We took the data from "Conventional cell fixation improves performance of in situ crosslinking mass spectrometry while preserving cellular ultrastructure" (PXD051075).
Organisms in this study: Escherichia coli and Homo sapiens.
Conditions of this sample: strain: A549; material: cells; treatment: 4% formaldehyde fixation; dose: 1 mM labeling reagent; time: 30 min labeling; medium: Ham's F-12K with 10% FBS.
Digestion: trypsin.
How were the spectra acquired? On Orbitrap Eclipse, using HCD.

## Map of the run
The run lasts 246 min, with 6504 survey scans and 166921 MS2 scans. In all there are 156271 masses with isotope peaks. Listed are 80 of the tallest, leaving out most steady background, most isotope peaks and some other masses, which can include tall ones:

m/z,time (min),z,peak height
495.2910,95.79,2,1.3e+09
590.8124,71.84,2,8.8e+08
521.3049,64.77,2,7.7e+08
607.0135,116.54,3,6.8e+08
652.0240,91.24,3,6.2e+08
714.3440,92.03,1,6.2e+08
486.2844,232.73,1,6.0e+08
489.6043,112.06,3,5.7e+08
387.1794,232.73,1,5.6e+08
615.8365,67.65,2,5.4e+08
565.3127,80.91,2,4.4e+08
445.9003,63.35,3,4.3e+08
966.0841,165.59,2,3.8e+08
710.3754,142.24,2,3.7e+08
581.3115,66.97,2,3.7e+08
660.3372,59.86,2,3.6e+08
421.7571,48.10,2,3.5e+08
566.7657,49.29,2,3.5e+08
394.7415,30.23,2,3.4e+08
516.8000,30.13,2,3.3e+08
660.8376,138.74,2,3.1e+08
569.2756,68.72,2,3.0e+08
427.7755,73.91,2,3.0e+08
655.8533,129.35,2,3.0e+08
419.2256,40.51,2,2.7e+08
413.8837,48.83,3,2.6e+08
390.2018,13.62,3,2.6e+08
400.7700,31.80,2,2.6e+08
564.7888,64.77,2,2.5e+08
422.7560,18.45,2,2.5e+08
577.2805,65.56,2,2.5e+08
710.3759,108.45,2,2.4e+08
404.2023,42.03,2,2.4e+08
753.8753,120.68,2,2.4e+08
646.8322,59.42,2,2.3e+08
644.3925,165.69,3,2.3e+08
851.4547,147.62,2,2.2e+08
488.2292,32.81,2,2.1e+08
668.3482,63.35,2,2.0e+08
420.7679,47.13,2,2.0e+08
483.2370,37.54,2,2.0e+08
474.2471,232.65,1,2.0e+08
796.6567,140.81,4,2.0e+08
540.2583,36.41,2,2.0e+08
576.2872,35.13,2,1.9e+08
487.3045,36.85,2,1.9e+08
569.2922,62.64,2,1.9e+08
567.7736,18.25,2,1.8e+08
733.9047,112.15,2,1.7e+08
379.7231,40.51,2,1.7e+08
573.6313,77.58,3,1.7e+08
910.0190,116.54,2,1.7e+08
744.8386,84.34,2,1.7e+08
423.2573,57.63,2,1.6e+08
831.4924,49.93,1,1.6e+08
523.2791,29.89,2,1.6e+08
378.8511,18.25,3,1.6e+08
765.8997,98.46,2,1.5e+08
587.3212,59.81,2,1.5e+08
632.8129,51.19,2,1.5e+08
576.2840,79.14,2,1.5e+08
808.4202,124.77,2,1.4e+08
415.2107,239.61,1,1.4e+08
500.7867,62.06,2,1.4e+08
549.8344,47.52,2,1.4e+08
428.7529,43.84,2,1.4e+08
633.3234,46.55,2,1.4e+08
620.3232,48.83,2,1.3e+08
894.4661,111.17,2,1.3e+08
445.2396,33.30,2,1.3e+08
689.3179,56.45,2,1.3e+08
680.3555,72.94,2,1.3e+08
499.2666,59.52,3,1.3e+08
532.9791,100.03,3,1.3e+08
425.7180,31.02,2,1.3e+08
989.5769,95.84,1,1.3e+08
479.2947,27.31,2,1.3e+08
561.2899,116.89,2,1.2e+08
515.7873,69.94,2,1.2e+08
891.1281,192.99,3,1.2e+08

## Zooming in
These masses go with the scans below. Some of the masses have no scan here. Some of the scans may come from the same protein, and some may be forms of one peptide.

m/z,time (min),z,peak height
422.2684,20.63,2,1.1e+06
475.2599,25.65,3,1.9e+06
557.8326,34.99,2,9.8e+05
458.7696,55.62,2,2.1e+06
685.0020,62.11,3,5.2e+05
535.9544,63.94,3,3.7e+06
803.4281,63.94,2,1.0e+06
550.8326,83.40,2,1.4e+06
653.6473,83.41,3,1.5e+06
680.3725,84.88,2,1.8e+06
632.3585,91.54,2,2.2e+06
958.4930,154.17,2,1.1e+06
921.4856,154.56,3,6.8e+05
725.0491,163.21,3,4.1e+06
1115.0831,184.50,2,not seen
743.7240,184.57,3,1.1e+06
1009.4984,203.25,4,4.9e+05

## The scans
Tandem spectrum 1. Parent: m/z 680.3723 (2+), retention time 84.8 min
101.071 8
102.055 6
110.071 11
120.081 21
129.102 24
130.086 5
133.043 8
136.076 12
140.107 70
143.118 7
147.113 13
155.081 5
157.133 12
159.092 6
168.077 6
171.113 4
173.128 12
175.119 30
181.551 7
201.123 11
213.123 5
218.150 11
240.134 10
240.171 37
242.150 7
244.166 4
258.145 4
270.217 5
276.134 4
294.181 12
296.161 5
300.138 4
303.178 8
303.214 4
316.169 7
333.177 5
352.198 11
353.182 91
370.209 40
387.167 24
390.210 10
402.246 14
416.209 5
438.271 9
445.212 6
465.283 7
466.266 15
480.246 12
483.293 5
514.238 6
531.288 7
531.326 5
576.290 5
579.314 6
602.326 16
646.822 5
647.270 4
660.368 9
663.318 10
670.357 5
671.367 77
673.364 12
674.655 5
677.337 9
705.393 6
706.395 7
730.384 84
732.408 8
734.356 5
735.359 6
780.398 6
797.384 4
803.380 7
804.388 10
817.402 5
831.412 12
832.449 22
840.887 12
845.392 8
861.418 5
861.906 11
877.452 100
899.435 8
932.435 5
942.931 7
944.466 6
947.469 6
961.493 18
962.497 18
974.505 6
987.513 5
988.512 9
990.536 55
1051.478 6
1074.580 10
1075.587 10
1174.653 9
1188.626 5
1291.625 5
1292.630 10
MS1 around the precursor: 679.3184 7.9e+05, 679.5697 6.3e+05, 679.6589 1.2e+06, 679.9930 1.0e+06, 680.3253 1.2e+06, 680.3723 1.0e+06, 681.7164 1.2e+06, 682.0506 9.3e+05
Fragment matches:
* 175.12 = y1+
* 303.18 = y2+
* 402.25 = y3+
* 531.29 = y4+
* 602.33 = y5+
* 673.36 = y6+
* 730.38 = y7+
* 877.45 = y8+
* 990.54 = y9+
* 1174.65 = y10+
* 370.21 = b3+
* 483.29 = b4+
* 579.31 = y10-NH3++
* 168.08 = b2-H2O+
* 352.20 = b3-H2O+
* 353.18 = b3-NH3+
* 465.28 = b4-H2O+
* 466.27 = b4-NH3+
* 670.36 = b6-NH3+
* 101.07 = a1+
* 671.37 = parent-H2O++
* 242.15 = int GK[Propionyl]
* 276.13 = int FGA
* 102.06 = imm. E
* 120.08 = imm. F
Match: QGK[Propionyl]LFGAAEVQR
Probability correct: 0.90

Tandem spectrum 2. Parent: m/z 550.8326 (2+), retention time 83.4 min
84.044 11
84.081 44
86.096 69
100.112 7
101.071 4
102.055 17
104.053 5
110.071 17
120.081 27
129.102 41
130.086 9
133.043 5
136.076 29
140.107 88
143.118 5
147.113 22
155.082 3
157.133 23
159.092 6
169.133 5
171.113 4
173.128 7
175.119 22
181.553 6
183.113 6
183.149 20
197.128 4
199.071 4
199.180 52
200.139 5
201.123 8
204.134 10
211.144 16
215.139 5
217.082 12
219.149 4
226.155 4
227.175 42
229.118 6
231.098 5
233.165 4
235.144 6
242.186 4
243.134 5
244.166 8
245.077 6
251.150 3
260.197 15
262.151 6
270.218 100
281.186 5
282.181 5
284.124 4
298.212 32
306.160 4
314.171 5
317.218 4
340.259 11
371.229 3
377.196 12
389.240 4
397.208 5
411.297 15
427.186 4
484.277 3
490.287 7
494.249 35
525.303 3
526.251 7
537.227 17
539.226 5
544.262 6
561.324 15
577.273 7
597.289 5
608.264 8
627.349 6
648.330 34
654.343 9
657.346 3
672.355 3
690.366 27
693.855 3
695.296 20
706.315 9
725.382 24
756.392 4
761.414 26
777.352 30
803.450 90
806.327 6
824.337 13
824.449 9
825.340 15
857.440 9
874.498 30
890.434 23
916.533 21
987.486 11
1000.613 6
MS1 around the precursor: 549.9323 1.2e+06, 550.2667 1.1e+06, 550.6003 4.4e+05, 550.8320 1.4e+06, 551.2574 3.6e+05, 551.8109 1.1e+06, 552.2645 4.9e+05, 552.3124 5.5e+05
Fragment matches:
* 147.11 = y1+
* 260.20 = y2+
* 389.24 = y3+
* 490.29 = y4+
* 561.32 = y5+
* 690.37 = y6+
* 803.45 = y7+
* 916.53 = y8+
* 298.21 = b2+
* 411.30 = b3+
* 129.10 = y1-H2O+
* 130.09 = y1-NH3+
* 242.19 = y2-H2O+
* 371.23 = y3-H2O+
* 672.36 = y6-H2O+
* 281.19 = b2-NH3+
* 157.13 = a1+
* 270.22 = a2+
* 314.17 = int LEA
* 84.04 = imm. E-H2O
* 84.08 = imm. K-NH3
* 86.10 = imm. L/I
* 102.06 = imm. E
Match: K[Propionyl]LLEATELK
Probability correct: 0.90

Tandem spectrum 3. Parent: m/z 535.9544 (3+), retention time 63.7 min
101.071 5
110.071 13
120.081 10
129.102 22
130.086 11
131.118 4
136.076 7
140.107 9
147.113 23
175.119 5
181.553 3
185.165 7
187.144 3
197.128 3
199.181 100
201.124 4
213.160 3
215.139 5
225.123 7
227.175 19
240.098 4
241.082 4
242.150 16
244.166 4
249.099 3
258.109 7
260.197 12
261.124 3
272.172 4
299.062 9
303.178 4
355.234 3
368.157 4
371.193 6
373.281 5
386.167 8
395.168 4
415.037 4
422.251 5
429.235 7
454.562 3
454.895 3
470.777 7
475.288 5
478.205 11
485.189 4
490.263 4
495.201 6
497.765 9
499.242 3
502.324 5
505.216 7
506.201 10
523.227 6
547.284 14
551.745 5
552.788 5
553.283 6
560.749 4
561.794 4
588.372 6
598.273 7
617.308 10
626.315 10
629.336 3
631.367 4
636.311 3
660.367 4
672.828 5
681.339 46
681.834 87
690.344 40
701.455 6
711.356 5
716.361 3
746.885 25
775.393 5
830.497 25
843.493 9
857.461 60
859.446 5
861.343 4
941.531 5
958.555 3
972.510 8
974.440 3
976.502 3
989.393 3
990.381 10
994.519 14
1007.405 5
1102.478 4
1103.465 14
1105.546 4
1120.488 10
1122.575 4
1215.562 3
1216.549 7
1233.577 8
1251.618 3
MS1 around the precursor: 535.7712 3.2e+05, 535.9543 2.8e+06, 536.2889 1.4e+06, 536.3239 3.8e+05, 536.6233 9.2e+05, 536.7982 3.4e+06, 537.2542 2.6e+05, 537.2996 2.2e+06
Fragment matches:
* 147.11 = y1+
* 260.20 = y2+
* 373.28 = y3+
* 187.14 = y3++
* 502.32 = y4+
* 631.37 = y5+
* 857.46 = y7+
* 429.24 = y7++
* 994.52 = y8+
* 497.77 = y8++
* 1122.58 = y9+
* 561.79 = y9++
* 1251.62 = y10+
* 626.32 = y10++
* 690.34 = y11++
* 746.89 = y12++
* 227.18 = b2+
* 355.23 = b3+
* 1233.58 = b10+
* 129.10 = y1-H2O+
* 130.09 = y1-NH3+
* 976.50 = y8-H2O+
* 1105.55 = y9-NH3+
* 552.79 = y9-H2O++
* 553.28 = y9-NH3++
* 617.31 = y10-H2O++
* 681.34 = y11-H2O++
* 681.83 = y11-NH3++
* 1215.56 = b10-H2O+
* 1216.55 = b10-NH3+
* 199.18 = a2+
* 240.10 = int QE-H2O
* 242.15 = int IQ
* 258.11 = int QE
* 368.16 = int QEQ-H2O
* 371.19 = int IQE
* 386.17 = int QEQ
* 395.17 = int EQH
* 485.19 = int PEEE
* 523.23 = int QEQH
* 598.27 = int PEEEL
* 711.36 = int PEEELI
* 101.07 = imm. Q
* 110.07 = imm. H
Match: LIQEQHPEEELIK
Probability correct: 0.99

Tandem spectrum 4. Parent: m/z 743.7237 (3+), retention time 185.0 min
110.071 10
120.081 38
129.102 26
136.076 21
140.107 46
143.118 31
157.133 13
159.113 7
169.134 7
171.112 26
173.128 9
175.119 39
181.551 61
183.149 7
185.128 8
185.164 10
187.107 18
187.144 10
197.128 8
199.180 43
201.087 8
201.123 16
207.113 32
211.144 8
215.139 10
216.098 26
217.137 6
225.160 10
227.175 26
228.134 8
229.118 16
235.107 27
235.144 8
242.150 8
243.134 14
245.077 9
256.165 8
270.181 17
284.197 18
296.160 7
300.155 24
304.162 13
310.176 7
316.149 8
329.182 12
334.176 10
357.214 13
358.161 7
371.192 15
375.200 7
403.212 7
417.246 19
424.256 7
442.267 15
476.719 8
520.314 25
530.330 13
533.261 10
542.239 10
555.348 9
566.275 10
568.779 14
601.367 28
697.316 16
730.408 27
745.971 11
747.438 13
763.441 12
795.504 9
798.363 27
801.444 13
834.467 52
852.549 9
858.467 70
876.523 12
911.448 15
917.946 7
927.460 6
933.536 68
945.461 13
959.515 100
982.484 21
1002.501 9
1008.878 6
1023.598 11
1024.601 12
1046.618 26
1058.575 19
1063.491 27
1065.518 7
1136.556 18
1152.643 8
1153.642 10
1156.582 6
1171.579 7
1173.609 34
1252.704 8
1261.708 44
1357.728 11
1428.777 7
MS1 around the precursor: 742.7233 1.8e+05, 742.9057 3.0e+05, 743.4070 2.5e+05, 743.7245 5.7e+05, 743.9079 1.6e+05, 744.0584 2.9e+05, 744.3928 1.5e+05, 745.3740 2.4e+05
Fragment matches:
* 175.12 = y1+
* 304.16 = y2+
* 417.25 = y3+
* 530.33 = y4+
* 601.37 = y5+
* 730.41 = y6+
* 801.44 = y7+
* 858.47 = y8+
* 959.52 = y9+
* 1058.58 = y10+
* 1173.61 = y11+
* 1357.73 = y12+
* 1428.78 = y13+
* 171.11 = b2+
* 270.18 = b3+
* 357.21 = b4+
* 1171.58 = b11+
* 1156.58 = y11-NH3+
* 143.12 = a2+
* 316.15 = int DVT
* 329.18 = int VTGA
* 358.16 = int DEL
* 371.19 = int AK[Propionyl]D
Match: GLVSSDELAK[Propionyl]DVTGAEALLER
Probability correct: 0.90

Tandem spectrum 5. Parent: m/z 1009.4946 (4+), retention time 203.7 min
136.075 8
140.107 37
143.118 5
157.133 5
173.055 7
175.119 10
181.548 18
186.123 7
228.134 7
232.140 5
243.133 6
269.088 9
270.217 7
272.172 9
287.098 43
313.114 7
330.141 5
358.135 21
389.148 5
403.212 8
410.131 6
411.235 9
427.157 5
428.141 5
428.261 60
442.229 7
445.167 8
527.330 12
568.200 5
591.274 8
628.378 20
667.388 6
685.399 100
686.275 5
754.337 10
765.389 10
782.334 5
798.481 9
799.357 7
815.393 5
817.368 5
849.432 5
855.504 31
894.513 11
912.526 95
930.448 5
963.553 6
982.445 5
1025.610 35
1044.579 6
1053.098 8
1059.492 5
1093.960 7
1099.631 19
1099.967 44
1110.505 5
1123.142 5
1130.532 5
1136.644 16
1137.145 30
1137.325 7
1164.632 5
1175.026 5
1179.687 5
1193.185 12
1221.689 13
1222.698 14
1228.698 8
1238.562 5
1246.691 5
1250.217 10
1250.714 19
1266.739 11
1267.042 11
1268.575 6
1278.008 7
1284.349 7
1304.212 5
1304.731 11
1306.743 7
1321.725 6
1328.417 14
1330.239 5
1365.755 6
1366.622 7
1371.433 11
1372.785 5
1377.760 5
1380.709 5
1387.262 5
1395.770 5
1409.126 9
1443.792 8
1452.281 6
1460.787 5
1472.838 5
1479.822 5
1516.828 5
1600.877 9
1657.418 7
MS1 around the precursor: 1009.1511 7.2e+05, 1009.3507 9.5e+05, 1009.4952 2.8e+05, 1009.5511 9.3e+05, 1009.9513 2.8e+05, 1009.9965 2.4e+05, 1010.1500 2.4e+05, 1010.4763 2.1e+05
Fragment matches:
* 175.12 = y1+
* 272.17 = y2+
* 403.21 = y3+
* 591.27 = y5+
* 754.34 = y6+
* 982.45 = y8+
* 1110.51 = y9+
* 1238.56 = y10+
* 1366.62 = y11+
* 849.43 = b15++
* 1164.63 = b10-H2O+
* 136.08 = imm. Y
Match: LKDINK[Propionyl]VAEDLESEGLMAEEVQAVQQQEVYGMMPR via the M+1 peak
Probability correct: 0.25
Close rivals: LK[Propionyl]DINKVAEDLESEGLMAEEVQAVQQQEVYGMMPR via the M+1 peak (prob. 0.15)
Positional isomers that this scan does not fully resolve.

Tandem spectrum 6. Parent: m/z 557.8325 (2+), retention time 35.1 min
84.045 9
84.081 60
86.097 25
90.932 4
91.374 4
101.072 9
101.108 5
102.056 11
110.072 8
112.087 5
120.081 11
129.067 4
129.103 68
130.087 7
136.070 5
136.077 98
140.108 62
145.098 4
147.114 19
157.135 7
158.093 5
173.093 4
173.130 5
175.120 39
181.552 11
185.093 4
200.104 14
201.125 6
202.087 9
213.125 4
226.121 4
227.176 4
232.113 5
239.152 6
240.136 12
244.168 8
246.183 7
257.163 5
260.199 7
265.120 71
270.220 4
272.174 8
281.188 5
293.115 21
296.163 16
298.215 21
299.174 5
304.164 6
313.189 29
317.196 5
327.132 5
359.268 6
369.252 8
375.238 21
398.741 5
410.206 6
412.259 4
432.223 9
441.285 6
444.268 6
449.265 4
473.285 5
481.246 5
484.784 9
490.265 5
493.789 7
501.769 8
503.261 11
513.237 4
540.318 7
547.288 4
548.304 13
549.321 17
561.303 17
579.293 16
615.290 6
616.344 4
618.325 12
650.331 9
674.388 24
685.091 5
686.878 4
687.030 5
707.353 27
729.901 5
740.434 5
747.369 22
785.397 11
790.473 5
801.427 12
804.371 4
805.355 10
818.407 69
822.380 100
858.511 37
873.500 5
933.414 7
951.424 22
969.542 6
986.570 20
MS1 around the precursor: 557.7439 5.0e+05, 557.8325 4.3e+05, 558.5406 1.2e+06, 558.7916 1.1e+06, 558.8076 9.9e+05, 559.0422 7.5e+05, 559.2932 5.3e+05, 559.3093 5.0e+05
Fragment matches:
* 175.12 = y1+
* 375.24 = y3+
* 490.27 = y4+
* 561.30 = y5+
* 674.39 = y6+
* 858.51 = y7+
* 986.57 = y8+
* 493.79 = y8++
* 257.16 = b2+
* 441.29 = b3+
* 740.43 = b6+
* 158.09 = y1-NH3+
* 969.54 = y8-NH3+
* 484.78 = y8-H2O++
* 239.15 = b2-H2O+
* 240.14 = b2-NH3+
* 101.11 = a1+
* 549.32 = parent-NH3++
* 84.05 = imm. Q-NH3
* 84.08 = imm. K-NH3
* 86.10 = imm. L/I
* 101.07 = imm. Q
* 112.09 = imm. R-NH3
Match: KQK[Propionyl]LADSLR
Probability correct: 0.90

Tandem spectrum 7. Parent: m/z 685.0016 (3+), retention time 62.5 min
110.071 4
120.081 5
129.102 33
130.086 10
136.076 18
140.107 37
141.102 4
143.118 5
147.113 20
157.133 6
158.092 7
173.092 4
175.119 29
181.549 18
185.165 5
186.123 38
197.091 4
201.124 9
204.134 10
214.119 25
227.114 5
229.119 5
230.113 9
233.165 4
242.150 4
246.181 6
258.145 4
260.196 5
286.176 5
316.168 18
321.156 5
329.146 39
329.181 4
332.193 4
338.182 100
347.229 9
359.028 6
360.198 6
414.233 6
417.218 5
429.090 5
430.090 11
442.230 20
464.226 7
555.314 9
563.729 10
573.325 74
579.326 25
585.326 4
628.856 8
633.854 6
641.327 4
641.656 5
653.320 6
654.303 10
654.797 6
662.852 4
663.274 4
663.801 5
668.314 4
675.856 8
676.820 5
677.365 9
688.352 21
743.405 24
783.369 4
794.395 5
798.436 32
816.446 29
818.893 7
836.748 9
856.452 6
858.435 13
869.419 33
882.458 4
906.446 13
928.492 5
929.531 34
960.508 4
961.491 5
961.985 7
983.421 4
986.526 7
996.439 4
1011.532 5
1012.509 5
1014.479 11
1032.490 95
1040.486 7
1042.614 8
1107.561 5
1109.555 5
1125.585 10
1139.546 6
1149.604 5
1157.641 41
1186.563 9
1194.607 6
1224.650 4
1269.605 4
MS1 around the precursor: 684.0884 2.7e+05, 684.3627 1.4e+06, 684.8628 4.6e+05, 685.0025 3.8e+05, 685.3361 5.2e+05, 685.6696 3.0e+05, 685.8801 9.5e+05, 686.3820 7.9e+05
Fragment matches:
* 147.11 = y1+
* 204.13 = y2+
* 332.19 = y3+
* 743.41 = y7+
* 858.44 = y8+
* 986.53 = y9+
* 1149.60 = y10+
* 783.37 = y14++
* 818.89 = y15++
* 869.42 = y16++
* 961.49 = y17++
* 316.17 = b2+
* 417.22 = b3+
* 129.10 = y1-H2O+
* 130.09 = y1-NH3+
* 186.12 = y2-H2O+
* 136.08 = imm. Y
* 961.99 = y17++ M+1
Match: MK[Propionyl]TATDEAYKDPSNLQGK
Probability correct: 0.40

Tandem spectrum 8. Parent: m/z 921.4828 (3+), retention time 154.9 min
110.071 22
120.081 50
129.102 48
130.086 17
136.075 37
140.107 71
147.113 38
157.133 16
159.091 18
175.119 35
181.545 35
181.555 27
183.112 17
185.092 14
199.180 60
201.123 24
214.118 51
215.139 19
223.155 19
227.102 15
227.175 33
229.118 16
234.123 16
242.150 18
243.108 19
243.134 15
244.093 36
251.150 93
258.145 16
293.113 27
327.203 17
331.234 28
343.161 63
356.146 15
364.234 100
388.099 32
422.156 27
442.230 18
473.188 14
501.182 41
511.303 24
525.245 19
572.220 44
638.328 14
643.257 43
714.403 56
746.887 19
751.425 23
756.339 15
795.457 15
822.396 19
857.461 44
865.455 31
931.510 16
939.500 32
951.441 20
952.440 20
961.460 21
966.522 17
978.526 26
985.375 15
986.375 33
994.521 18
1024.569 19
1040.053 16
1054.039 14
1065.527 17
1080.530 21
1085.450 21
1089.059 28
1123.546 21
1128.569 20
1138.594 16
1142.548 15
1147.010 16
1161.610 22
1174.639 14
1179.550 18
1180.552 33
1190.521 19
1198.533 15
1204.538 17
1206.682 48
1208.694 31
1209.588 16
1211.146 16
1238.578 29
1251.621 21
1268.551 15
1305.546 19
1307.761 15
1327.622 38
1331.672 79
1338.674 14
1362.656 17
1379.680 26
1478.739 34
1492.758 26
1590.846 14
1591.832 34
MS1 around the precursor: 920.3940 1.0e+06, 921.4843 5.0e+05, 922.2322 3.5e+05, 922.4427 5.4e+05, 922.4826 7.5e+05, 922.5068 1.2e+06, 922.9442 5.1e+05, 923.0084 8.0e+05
Against scan 3, this peptide measures about 1156.59 Da heavier. The peaks in common include scan 3's y1+, y7+, y8+, y10+ and y12++.
Fragment matches:
* 147.11 = y1+
* 857.46 = y7+
* 994.52 = y8+
* 1251.62 = y10+
* 1379.68 = y11+
* 1492.76 = y12+
* 746.89 = y12++
* 966.52 = y16++
* 1040.05 = y17++
* 214.12 = b2+
* 343.16 = b3+
* 442.23 = b4+
* 129.10 = y1-H2O+
* 130.09 = y1-NH3+
* 1362.66 = y11-NH3+
* 110.07 = imm. H
* 120.08 = imm. F
Match: VNEVNQFAAK[Propionyl]LIQEQHPEEELIK
Probability correct: 0.85

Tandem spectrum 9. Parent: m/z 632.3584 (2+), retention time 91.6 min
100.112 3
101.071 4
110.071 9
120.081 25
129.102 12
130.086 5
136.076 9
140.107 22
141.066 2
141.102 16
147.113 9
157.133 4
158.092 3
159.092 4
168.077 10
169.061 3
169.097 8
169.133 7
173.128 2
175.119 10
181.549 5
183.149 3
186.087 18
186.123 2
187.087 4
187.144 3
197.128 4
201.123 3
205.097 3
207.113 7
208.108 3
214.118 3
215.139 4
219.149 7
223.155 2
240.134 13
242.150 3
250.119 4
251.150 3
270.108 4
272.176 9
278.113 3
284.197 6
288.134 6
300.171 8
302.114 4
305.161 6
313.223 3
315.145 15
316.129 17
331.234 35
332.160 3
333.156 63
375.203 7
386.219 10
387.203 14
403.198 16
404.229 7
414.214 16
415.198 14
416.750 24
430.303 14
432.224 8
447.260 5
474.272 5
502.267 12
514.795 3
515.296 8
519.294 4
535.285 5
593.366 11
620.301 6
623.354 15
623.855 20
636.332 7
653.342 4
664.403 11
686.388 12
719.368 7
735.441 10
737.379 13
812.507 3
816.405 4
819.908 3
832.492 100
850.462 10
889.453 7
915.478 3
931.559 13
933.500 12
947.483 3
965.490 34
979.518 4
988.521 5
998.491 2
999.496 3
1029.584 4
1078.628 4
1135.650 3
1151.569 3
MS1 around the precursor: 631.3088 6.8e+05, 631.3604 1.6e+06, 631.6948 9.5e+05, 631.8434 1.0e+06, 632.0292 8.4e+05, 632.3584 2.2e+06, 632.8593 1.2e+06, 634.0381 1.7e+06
Fragment matches:
* 147.11 = y1+
* 331.23 = y2+
* 430.30 = y3+
* 593.37 = y4+
* 664.40 = y5+
* 735.44 = y6+
* 832.49 = y7+
* 416.75 = y7++
* 931.56 = y8+
* 1078.63 = y9+
* 1135.65 = y10+
* 186.09 = b2+
* 333.16 = b3+
* 432.22 = b4+
* 129.10 = y1-H2O+
* 130.09 = y1-NH3+
* 313.22 = y2-H2O+
* 168.08 = b2-H2O+
* 169.06 = b2-NH3+
* 315.15 = b3-H2O+
* 316.13 = b3-NH3+
* 414.21 = b4-H2O+
* 415.20 = b4-NH3+
* 653.34 = b7-H2O+
* 816.41 = b8-H2O+
* 915.48 = b9-H2O+
* 101.07 = a1+
* 158.09 = a2+
* 305.16 = a3+
* 404.23 = a4+
* 623.35 = parent-H2O++
* 141.10 = int PA-CO
* 169.10 = int PA
* 169.13 = int VP-CO
* 197.13 = int VP
* 205.10 = int GF
* 240.13 = int PAA
* 284.20 = int VK[Propionyl]
* 403.20 = int PAAY
* 447.26 = int YVK[Propionyl]
* 502.27 = int PAAYV
* 686.39 = int PAAYVK[Propionyl]
* 120.08 = imm. F
* 136.08 = imm. Y
* 623.86 = parent-H2O++ M+1
Match: QGFVPAAYVK[Propionyl]K
Probability correct: 0.90

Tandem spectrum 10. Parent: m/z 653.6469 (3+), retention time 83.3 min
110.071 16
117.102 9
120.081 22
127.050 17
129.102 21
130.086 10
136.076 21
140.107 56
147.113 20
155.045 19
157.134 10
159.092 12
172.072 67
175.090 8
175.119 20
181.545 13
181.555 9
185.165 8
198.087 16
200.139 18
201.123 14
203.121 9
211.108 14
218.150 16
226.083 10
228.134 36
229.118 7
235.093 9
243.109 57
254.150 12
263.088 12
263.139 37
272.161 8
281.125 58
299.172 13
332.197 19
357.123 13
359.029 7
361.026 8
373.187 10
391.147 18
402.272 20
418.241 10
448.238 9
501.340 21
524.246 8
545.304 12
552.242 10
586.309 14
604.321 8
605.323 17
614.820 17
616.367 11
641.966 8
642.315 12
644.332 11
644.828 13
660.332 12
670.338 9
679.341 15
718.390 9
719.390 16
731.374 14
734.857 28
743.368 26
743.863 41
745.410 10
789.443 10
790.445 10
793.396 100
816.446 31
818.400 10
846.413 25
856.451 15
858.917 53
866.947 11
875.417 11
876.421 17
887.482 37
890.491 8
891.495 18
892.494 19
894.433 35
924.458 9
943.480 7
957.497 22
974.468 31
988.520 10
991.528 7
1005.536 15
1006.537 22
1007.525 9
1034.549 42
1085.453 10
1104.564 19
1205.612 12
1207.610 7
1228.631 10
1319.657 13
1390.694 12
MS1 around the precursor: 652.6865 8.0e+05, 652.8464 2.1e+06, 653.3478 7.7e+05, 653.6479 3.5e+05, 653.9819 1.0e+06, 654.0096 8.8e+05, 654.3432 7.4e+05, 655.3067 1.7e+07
Fragment matches:
* 147.11 = y1+
* 218.15 = y2+
* 402.27 = y3+
* 501.34 = y4+
* 616.37 = y5+
* 745.41 = y6+
* 816.45 = y7+
* 887.48 = y8+
* 1034.55 = y9+
* 586.31 = y10++
* 1228.63 = y11+
* 614.82 = y11++
* 679.34 = y12++
* 743.86 = y13++
* 793.40 = y14++
* 858.92 = y15++
* 894.43 = y16++
* 172.07 = b2+
* 243.11 = b3+
* 129.10 = y1-H2O+
* 130.09 = y1-NH3+
* 200.14 = y2-H2O+
* 201.12 = y2-NH3+
* 670.34 = y12-H2O++
* 734.86 = y13-H2O++
* 155.05 = b2-NH3+
* 226.08 = b3-NH3+
* 357.12 = b4-NH3+
* 211.11 = int VE-H2O
* 229.12 = int VE
* 110.07 = imm. H
* 120.08 = imm. F
Match: GNAMVEEGHFAAEDVK[Propionyl]AK
Probability correct: 0.90

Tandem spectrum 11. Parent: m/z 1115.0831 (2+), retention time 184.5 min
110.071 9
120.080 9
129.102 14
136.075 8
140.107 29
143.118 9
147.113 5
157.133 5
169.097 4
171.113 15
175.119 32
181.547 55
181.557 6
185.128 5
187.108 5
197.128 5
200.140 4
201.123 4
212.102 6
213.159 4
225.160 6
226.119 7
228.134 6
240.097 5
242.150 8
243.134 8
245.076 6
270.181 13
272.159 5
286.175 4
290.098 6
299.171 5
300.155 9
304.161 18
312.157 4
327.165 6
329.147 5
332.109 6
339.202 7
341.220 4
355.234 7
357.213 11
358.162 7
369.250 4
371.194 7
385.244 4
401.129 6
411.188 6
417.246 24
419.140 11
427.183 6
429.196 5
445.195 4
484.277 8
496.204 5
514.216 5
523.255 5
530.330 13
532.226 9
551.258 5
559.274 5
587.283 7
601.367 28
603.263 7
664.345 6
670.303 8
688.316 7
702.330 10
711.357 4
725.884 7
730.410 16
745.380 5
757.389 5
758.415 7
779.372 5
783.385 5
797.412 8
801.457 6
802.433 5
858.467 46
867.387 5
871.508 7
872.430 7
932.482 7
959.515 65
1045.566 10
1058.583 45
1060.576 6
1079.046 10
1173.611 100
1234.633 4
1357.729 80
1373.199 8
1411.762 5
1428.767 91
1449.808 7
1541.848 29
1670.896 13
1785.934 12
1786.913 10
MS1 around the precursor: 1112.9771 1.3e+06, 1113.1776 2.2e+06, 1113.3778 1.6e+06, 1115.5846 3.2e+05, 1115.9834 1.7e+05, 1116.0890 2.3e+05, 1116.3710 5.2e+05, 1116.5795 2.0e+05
The same neutral mass as scan 4, in a different charge state and at about the same time. Shared peaks include scan 4's y5+, y6+, y8+, y9+, y10+, y11+, y12+ and y13+.
Fragment matches:
* 175.12 = y1+
* 304.16 = y2+
* 417.25 = y3+
* 530.33 = y4+
* 601.37 = y5+
* 730.41 = y6+
* 858.47 = y8+
* 959.52 = y9+
* 1058.58 = y10+
* 1173.61 = y11+
* 1357.73 = y12+
* 1428.77 = y13+
* 1541.85 = y14+
* 1670.90 = y15+
* 1785.93 = y16+
* 171.11 = b2+
* 270.18 = b3+
* 357.21 = b4+
* 559.27 = b6+
* 688.32 = b7+
* 872.43 = b9+
* 339.20 = b4-H2O+
* 670.30 = b7-H2O+
* 783.39 = b8-H2O+
* 143.12 = a2+
* 157.13 = int LA-CO
* 169.10 = int VS-H2O
* 185.13 = int LA
* 187.11 = int VS
* 201.12 = int VT
* 213.16 = int LV
* 243.13 = int EL
* 245.08 = int DE
* 272.16 = int K[Propionyl]D-CO
* 290.10 = int SSD
* 300.16 = int K[Propionyl]D
* 329.15 = int GAEA
* 332.11 = int SDE
* 358.16 = int DEL
* 369.25 = int LAK[Propionyl]
* 371.19 = int AK[Propionyl]D
* 419.14 = int SSDE
* 429.20 = int DELA
* 445.20 = int SDEL
* 484.28 = int LAK[Propionyl]D
Match: GLVSSDELAK[Propionyl]DVTGAEALLER
Probability correct: 0.90

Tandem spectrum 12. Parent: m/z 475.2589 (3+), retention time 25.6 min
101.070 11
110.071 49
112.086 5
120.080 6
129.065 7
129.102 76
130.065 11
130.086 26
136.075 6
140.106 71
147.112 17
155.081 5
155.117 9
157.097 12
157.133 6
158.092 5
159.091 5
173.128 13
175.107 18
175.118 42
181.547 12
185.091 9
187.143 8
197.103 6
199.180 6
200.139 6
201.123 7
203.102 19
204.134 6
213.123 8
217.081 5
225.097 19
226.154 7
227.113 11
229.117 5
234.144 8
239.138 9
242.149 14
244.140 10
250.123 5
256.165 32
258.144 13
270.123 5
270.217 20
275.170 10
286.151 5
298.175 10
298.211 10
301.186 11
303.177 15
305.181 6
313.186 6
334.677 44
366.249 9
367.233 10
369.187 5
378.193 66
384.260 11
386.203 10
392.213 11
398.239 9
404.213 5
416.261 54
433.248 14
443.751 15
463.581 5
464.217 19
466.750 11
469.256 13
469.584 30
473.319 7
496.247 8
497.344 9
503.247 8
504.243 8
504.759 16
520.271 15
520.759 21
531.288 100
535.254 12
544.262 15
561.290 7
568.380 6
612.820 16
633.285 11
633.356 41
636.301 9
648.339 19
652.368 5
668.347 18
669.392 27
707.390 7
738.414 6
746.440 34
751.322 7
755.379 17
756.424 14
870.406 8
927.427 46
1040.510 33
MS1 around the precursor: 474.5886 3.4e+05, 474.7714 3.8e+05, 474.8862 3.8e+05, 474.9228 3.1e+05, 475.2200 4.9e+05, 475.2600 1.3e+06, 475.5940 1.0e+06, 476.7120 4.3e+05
Fragment matches:
* 175.12 = y1+
* 303.18 = y2+
* 416.26 = y3+
* 531.29 = y4+
* 668.35 = y5+
* 334.68 = y5++
* 755.38 = y6+
* 378.19 = y6++
* 870.41 = y7+
* 927.43 = y8+
* 464.22 = y8++
* 1040.51 = y9+
* 520.76 = y9++
* 612.82 = y10++
* 648.34 = y11++
* 200.14 = b2+
* 384.26 = b3+
* 497.34 = b4+
* 669.39 = b6+
* 756.42 = b7+
* 504.76 = b9++
* 158.09 = y1-NH3+
* 286.15 = y2-NH3+
* 369.19 = y6-H2O++
* 366.25 = b3-H2O+
* 367.23 = b3-NH3+
* 652.37 = b6-NH3+
* 738.41 = b7-H2O+
* 496.25 = b9-NH3++
* 469.26 = parent-H2O+++
* 469.58 = parent-NH3+++
* 197.10 = int SH-CO
* 201.12 = int DL-CO
* 225.10 = int SH
* 229.12 = int DL
* 242.15 = int LQ
* 256.17 = int AK[Propionyl]
* 270.22 = int K[Propionyl]L-CO
* 298.21 = int K[Propionyl]L
* 101.07 = imm. Q
* 110.07 = imm. H
* 112.09 = imm. R-NH3
Match: KAK[Propionyl]LGDSHDLQR
Probability correct: 0.90

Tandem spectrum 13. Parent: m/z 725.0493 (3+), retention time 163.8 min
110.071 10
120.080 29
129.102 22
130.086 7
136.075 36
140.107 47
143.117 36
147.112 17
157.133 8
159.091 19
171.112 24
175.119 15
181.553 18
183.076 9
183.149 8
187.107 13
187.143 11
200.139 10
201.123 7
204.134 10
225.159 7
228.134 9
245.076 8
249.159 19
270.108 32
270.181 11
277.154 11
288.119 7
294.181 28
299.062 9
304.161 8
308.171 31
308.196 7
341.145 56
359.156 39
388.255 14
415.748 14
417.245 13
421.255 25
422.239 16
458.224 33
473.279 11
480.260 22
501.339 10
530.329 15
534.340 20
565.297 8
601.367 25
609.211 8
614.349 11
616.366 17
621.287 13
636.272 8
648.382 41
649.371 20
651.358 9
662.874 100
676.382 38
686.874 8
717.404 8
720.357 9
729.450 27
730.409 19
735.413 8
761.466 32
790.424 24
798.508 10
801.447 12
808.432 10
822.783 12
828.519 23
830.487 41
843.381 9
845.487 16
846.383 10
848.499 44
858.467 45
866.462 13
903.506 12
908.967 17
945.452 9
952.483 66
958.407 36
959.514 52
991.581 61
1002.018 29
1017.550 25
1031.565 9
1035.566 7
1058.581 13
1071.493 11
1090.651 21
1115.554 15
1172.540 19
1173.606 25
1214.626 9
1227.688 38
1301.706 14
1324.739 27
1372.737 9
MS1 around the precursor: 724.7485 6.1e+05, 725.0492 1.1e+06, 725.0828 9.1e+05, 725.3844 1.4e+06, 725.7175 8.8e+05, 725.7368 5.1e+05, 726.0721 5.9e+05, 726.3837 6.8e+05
Against scan 4, the neutral mass is about 56.02 Da lighter. Recurring here: scan 4's y4+, y5+, y6+, y7+, y8+, y9+, y10+ and y11+. Moved by the same mass: that scan's b11+ to 1115.55, y12+ to 1301.71, y13+ to 1372.74.
Fragment matches:
* 175.12 = y1+
* 304.16 = y2+
* 417.25 = y3+
* 530.33 = y4+
* 601.37 = y5+
* 730.41 = y6+
* 801.45 = y7+
* 858.47 = y8+
* 959.51 = y9+
* 480.26 = y9++
* 1058.58 = y10+
* 1173.61 = y11+
* 1301.71 = y12+
* 651.36 = y12++
* 1372.74 = y13+
* 686.87 = y13++
* 908.97 = y17++
* 952.48 = y18++
* 1002.02 = y19++
* 171.11 = b2+
* 270.18 = b3+
* 1115.55 = b11+
* 1214.63 = b12+
* 143.12 = a2+
* 359.16 = int TGAE
Match: GLVSSDELAKDVTGAEALLER
Probability correct: 0.99
Likely also present: VAHILNISPPLNLNPVWFK [z=3] - y1+ 147.11, y2+ 294.18, b3+ 308.17, b4+ 421.26, b5+ 534.34, b6+ 648.38, y5+ 676.38, b7+ 761.47, y6+ 790.42, b8+ 848.50, y7+ 903.51, y8+ 1017.55, y10+ 1227.69, y11+ 1324.74

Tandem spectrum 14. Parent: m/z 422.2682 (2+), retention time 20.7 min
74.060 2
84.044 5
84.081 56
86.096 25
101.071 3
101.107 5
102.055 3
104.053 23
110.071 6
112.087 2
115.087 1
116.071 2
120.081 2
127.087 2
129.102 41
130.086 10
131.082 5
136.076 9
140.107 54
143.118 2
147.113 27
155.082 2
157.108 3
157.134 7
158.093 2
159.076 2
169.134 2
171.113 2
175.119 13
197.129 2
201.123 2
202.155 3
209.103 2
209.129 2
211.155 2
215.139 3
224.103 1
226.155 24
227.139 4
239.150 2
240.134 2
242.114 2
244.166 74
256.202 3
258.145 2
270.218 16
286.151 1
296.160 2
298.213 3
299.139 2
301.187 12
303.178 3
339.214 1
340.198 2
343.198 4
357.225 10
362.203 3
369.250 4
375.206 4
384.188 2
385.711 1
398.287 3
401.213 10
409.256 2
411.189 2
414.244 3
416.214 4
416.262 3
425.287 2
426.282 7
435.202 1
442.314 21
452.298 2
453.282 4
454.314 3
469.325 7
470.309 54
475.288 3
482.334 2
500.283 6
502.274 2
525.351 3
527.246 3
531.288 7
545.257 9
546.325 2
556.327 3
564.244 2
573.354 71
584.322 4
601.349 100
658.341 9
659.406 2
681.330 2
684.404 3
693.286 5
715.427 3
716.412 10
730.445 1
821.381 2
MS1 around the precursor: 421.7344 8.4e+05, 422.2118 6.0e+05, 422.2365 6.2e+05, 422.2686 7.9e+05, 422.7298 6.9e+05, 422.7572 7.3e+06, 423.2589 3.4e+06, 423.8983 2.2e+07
Fragment matches:
* 147.11 = y1+
* 475.29 = y4+
* 546.33 = y5+
* 730.45 = y6+
* 298.21 = b2+
* 369.25 = b3+
* 129.10 = y1-H2O+
* 130.09 = y1-NH3+
* 258.15 = y2-NH3+
* 270.22 = a2+
* 74.06 = imm. T
* 84.04 = imm. Q-NH3
* 84.08 = imm. K-NH3
* 86.10 = imm. L/I
* 101.07 = imm. Q
* 101.11 = imm. K
Match: IK[Propionyl]AVTQK
Probability correct: 0.35

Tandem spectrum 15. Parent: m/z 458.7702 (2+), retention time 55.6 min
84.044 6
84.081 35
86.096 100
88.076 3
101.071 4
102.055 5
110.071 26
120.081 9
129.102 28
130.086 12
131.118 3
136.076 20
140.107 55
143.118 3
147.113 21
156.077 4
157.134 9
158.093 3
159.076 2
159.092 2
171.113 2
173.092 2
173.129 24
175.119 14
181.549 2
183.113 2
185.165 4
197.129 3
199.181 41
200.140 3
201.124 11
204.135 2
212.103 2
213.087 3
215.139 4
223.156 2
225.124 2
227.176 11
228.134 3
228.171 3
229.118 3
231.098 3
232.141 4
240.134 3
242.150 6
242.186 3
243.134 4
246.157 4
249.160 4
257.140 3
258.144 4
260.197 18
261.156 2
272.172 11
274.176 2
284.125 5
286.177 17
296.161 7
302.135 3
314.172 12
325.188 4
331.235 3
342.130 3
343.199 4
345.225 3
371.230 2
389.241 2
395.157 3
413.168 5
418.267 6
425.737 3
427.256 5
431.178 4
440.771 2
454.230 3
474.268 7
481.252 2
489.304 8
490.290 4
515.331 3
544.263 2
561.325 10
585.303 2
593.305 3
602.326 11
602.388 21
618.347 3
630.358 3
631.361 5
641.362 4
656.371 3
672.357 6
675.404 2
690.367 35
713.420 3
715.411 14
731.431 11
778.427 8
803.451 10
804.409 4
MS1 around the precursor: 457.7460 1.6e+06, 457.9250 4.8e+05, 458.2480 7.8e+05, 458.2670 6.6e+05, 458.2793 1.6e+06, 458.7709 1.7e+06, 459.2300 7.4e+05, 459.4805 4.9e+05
Against scan 2, this peptide measures about 184.12 Da lighter. Recurring here: scan 2's y1+, y2+, y3+, y4+, y5+, y6+ and y7+. Shifted by that mass: that scan's b3+ to 227.18 (b2+ here).
Fragment matches:
* 147.11 = y1+
* 260.20 = y2+
* 389.24 = y3+
* 490.29 = y4+
* 561.33 = y5+
* 690.37 = y6+
* 803.45 = y7+
* 227.18 = b2+
* 427.26 = b4+
* 129.10 = y1-H2O+
* 130.09 = y1-NH3+
* 242.19 = y2-H2O+
* 371.23 = y3-H2O+
* 672.36 = y6-H2O+
* 199.18 = a2+
* 284.13 = int EAT-H2O
* 296.16 = int LEA-H2O
* 302.14 = int EAT
* 314.17 = int LEA
* 431.18 = int EATE
* 84.04 = imm. E-H2O
* 84.08 = imm. K-NH3
* 86.10 = imm. L/I
* 102.06 = imm. E
Match: LLEATELK
Probability correct: 0.99

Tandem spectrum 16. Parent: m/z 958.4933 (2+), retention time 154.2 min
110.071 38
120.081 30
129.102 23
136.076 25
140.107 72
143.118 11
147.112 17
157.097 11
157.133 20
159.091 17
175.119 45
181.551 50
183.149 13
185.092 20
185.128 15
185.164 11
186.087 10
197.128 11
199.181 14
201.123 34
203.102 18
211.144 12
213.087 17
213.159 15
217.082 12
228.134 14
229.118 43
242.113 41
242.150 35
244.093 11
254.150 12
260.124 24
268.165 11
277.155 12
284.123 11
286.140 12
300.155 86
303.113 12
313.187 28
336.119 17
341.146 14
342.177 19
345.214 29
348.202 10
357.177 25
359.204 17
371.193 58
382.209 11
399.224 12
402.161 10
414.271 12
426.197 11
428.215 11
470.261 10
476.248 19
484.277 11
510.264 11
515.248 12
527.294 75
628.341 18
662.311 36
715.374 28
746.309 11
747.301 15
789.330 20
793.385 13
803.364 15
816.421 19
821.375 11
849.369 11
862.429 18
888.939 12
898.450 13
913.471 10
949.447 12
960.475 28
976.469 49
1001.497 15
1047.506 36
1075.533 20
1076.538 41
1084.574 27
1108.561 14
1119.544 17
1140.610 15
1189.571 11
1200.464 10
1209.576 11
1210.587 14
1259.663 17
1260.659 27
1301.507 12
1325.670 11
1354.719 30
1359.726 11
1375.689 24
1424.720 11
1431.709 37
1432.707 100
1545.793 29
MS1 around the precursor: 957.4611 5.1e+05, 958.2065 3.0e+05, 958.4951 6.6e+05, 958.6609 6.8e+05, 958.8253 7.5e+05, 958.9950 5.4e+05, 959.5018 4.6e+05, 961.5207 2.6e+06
Fragment matches:
* 175.12 = y1+
* 476.25 = y4+
* 662.31 = y6+
* 862.43 = y8+
* 976.47 = y9+
* 1075.53 = y10+
* 1259.66 = y11+
* 1431.71 = y13+
* 229.12 = b2+
* 300.16 = b3+
* 371.19 = b4+
* 484.28 = b5+
* 470.26 = b9++
* 201.12 = a2+
* 242.15 = int ALG
* 286.14 = int LGD
* 313.19 = int AALG
* 357.18 = int GDK[Propionyl]
* 399.22 = int DK[Propionyl]V
* 1076.54 = y10+ M+1
* 1260.66 = y11+ M+1
* 1432.71 = y13+ M+1
Match: DLAALGDK[Propionyl]VNSLGETAER via the M+1 peak
Probability correct: 0.90

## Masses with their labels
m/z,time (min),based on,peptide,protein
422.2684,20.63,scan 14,IK[Propionyl]AVTQK (only a guess),"SPTAN1 (or a close relative), if the peptide is right"
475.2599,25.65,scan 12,KAK[Propionyl]LGDSHDLQR,SPTAN1
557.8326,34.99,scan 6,KQK[Propionyl]LADSLR,SPTAN1
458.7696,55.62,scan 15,LLEATELK,SPTAN1
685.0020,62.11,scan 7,MK[Propionyl]TATDEAYKDPSNLQGK (only a guess),"SPTAN1, if the peptide is right"
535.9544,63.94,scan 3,LIQEQHPEEELIK,SPTAN1
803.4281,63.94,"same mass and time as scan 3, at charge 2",LIQEQHPEEELIK,SPTAN1
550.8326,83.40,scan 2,K[Propionyl]LLEATELK,SPTAN1
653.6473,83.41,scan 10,GNAMVEEGHFAAEDVK[Propionyl]AK,SPTAN1
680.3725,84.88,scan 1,QGK[Propionyl]LFGAAEVQR,SPTAN1
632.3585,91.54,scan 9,QGFVPAAYVK[Propionyl]K,SPTAN1
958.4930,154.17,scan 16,DLAALGDK[Propionyl]VNSLGETAER via the M+1 peak,SPTAN1
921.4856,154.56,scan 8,VNEVNQFAAK[Propionyl]LIQEQHPEEELIK,SPTAN1
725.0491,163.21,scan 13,GLVSSDELAKDVTGAEALLER,SPTAN1
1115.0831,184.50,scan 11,GLVSSDELAK[Propionyl]DVTGAEALLER,SPTAN1
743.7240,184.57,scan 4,GLVSSDELAK[Propionyl]DVTGAEALLER,SPTAN1
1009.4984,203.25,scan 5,LKDINK[Propionyl]VAEDLESEGLMAEEVQAVQQQEVYGMMPR via the M+1 peak (only a guess),"SPTAN1, if the peptide is right"

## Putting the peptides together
- Scans 1, 2, 3, 4, 6, 8, 9, 10, 11, 12, 13, 15 and 16: 11 peptides of Spectrin alpha chain, non-erythrocytic 1 (SPTAN1, Q13813). These scans cover residues 205-227, 248-259, 662-670, 777-785, 847-864, 1013-1023, 1281-1298, 1332-1343 and 1360-1380 of its 2472 residues. Scans 5, 7 and 14 may belong here too.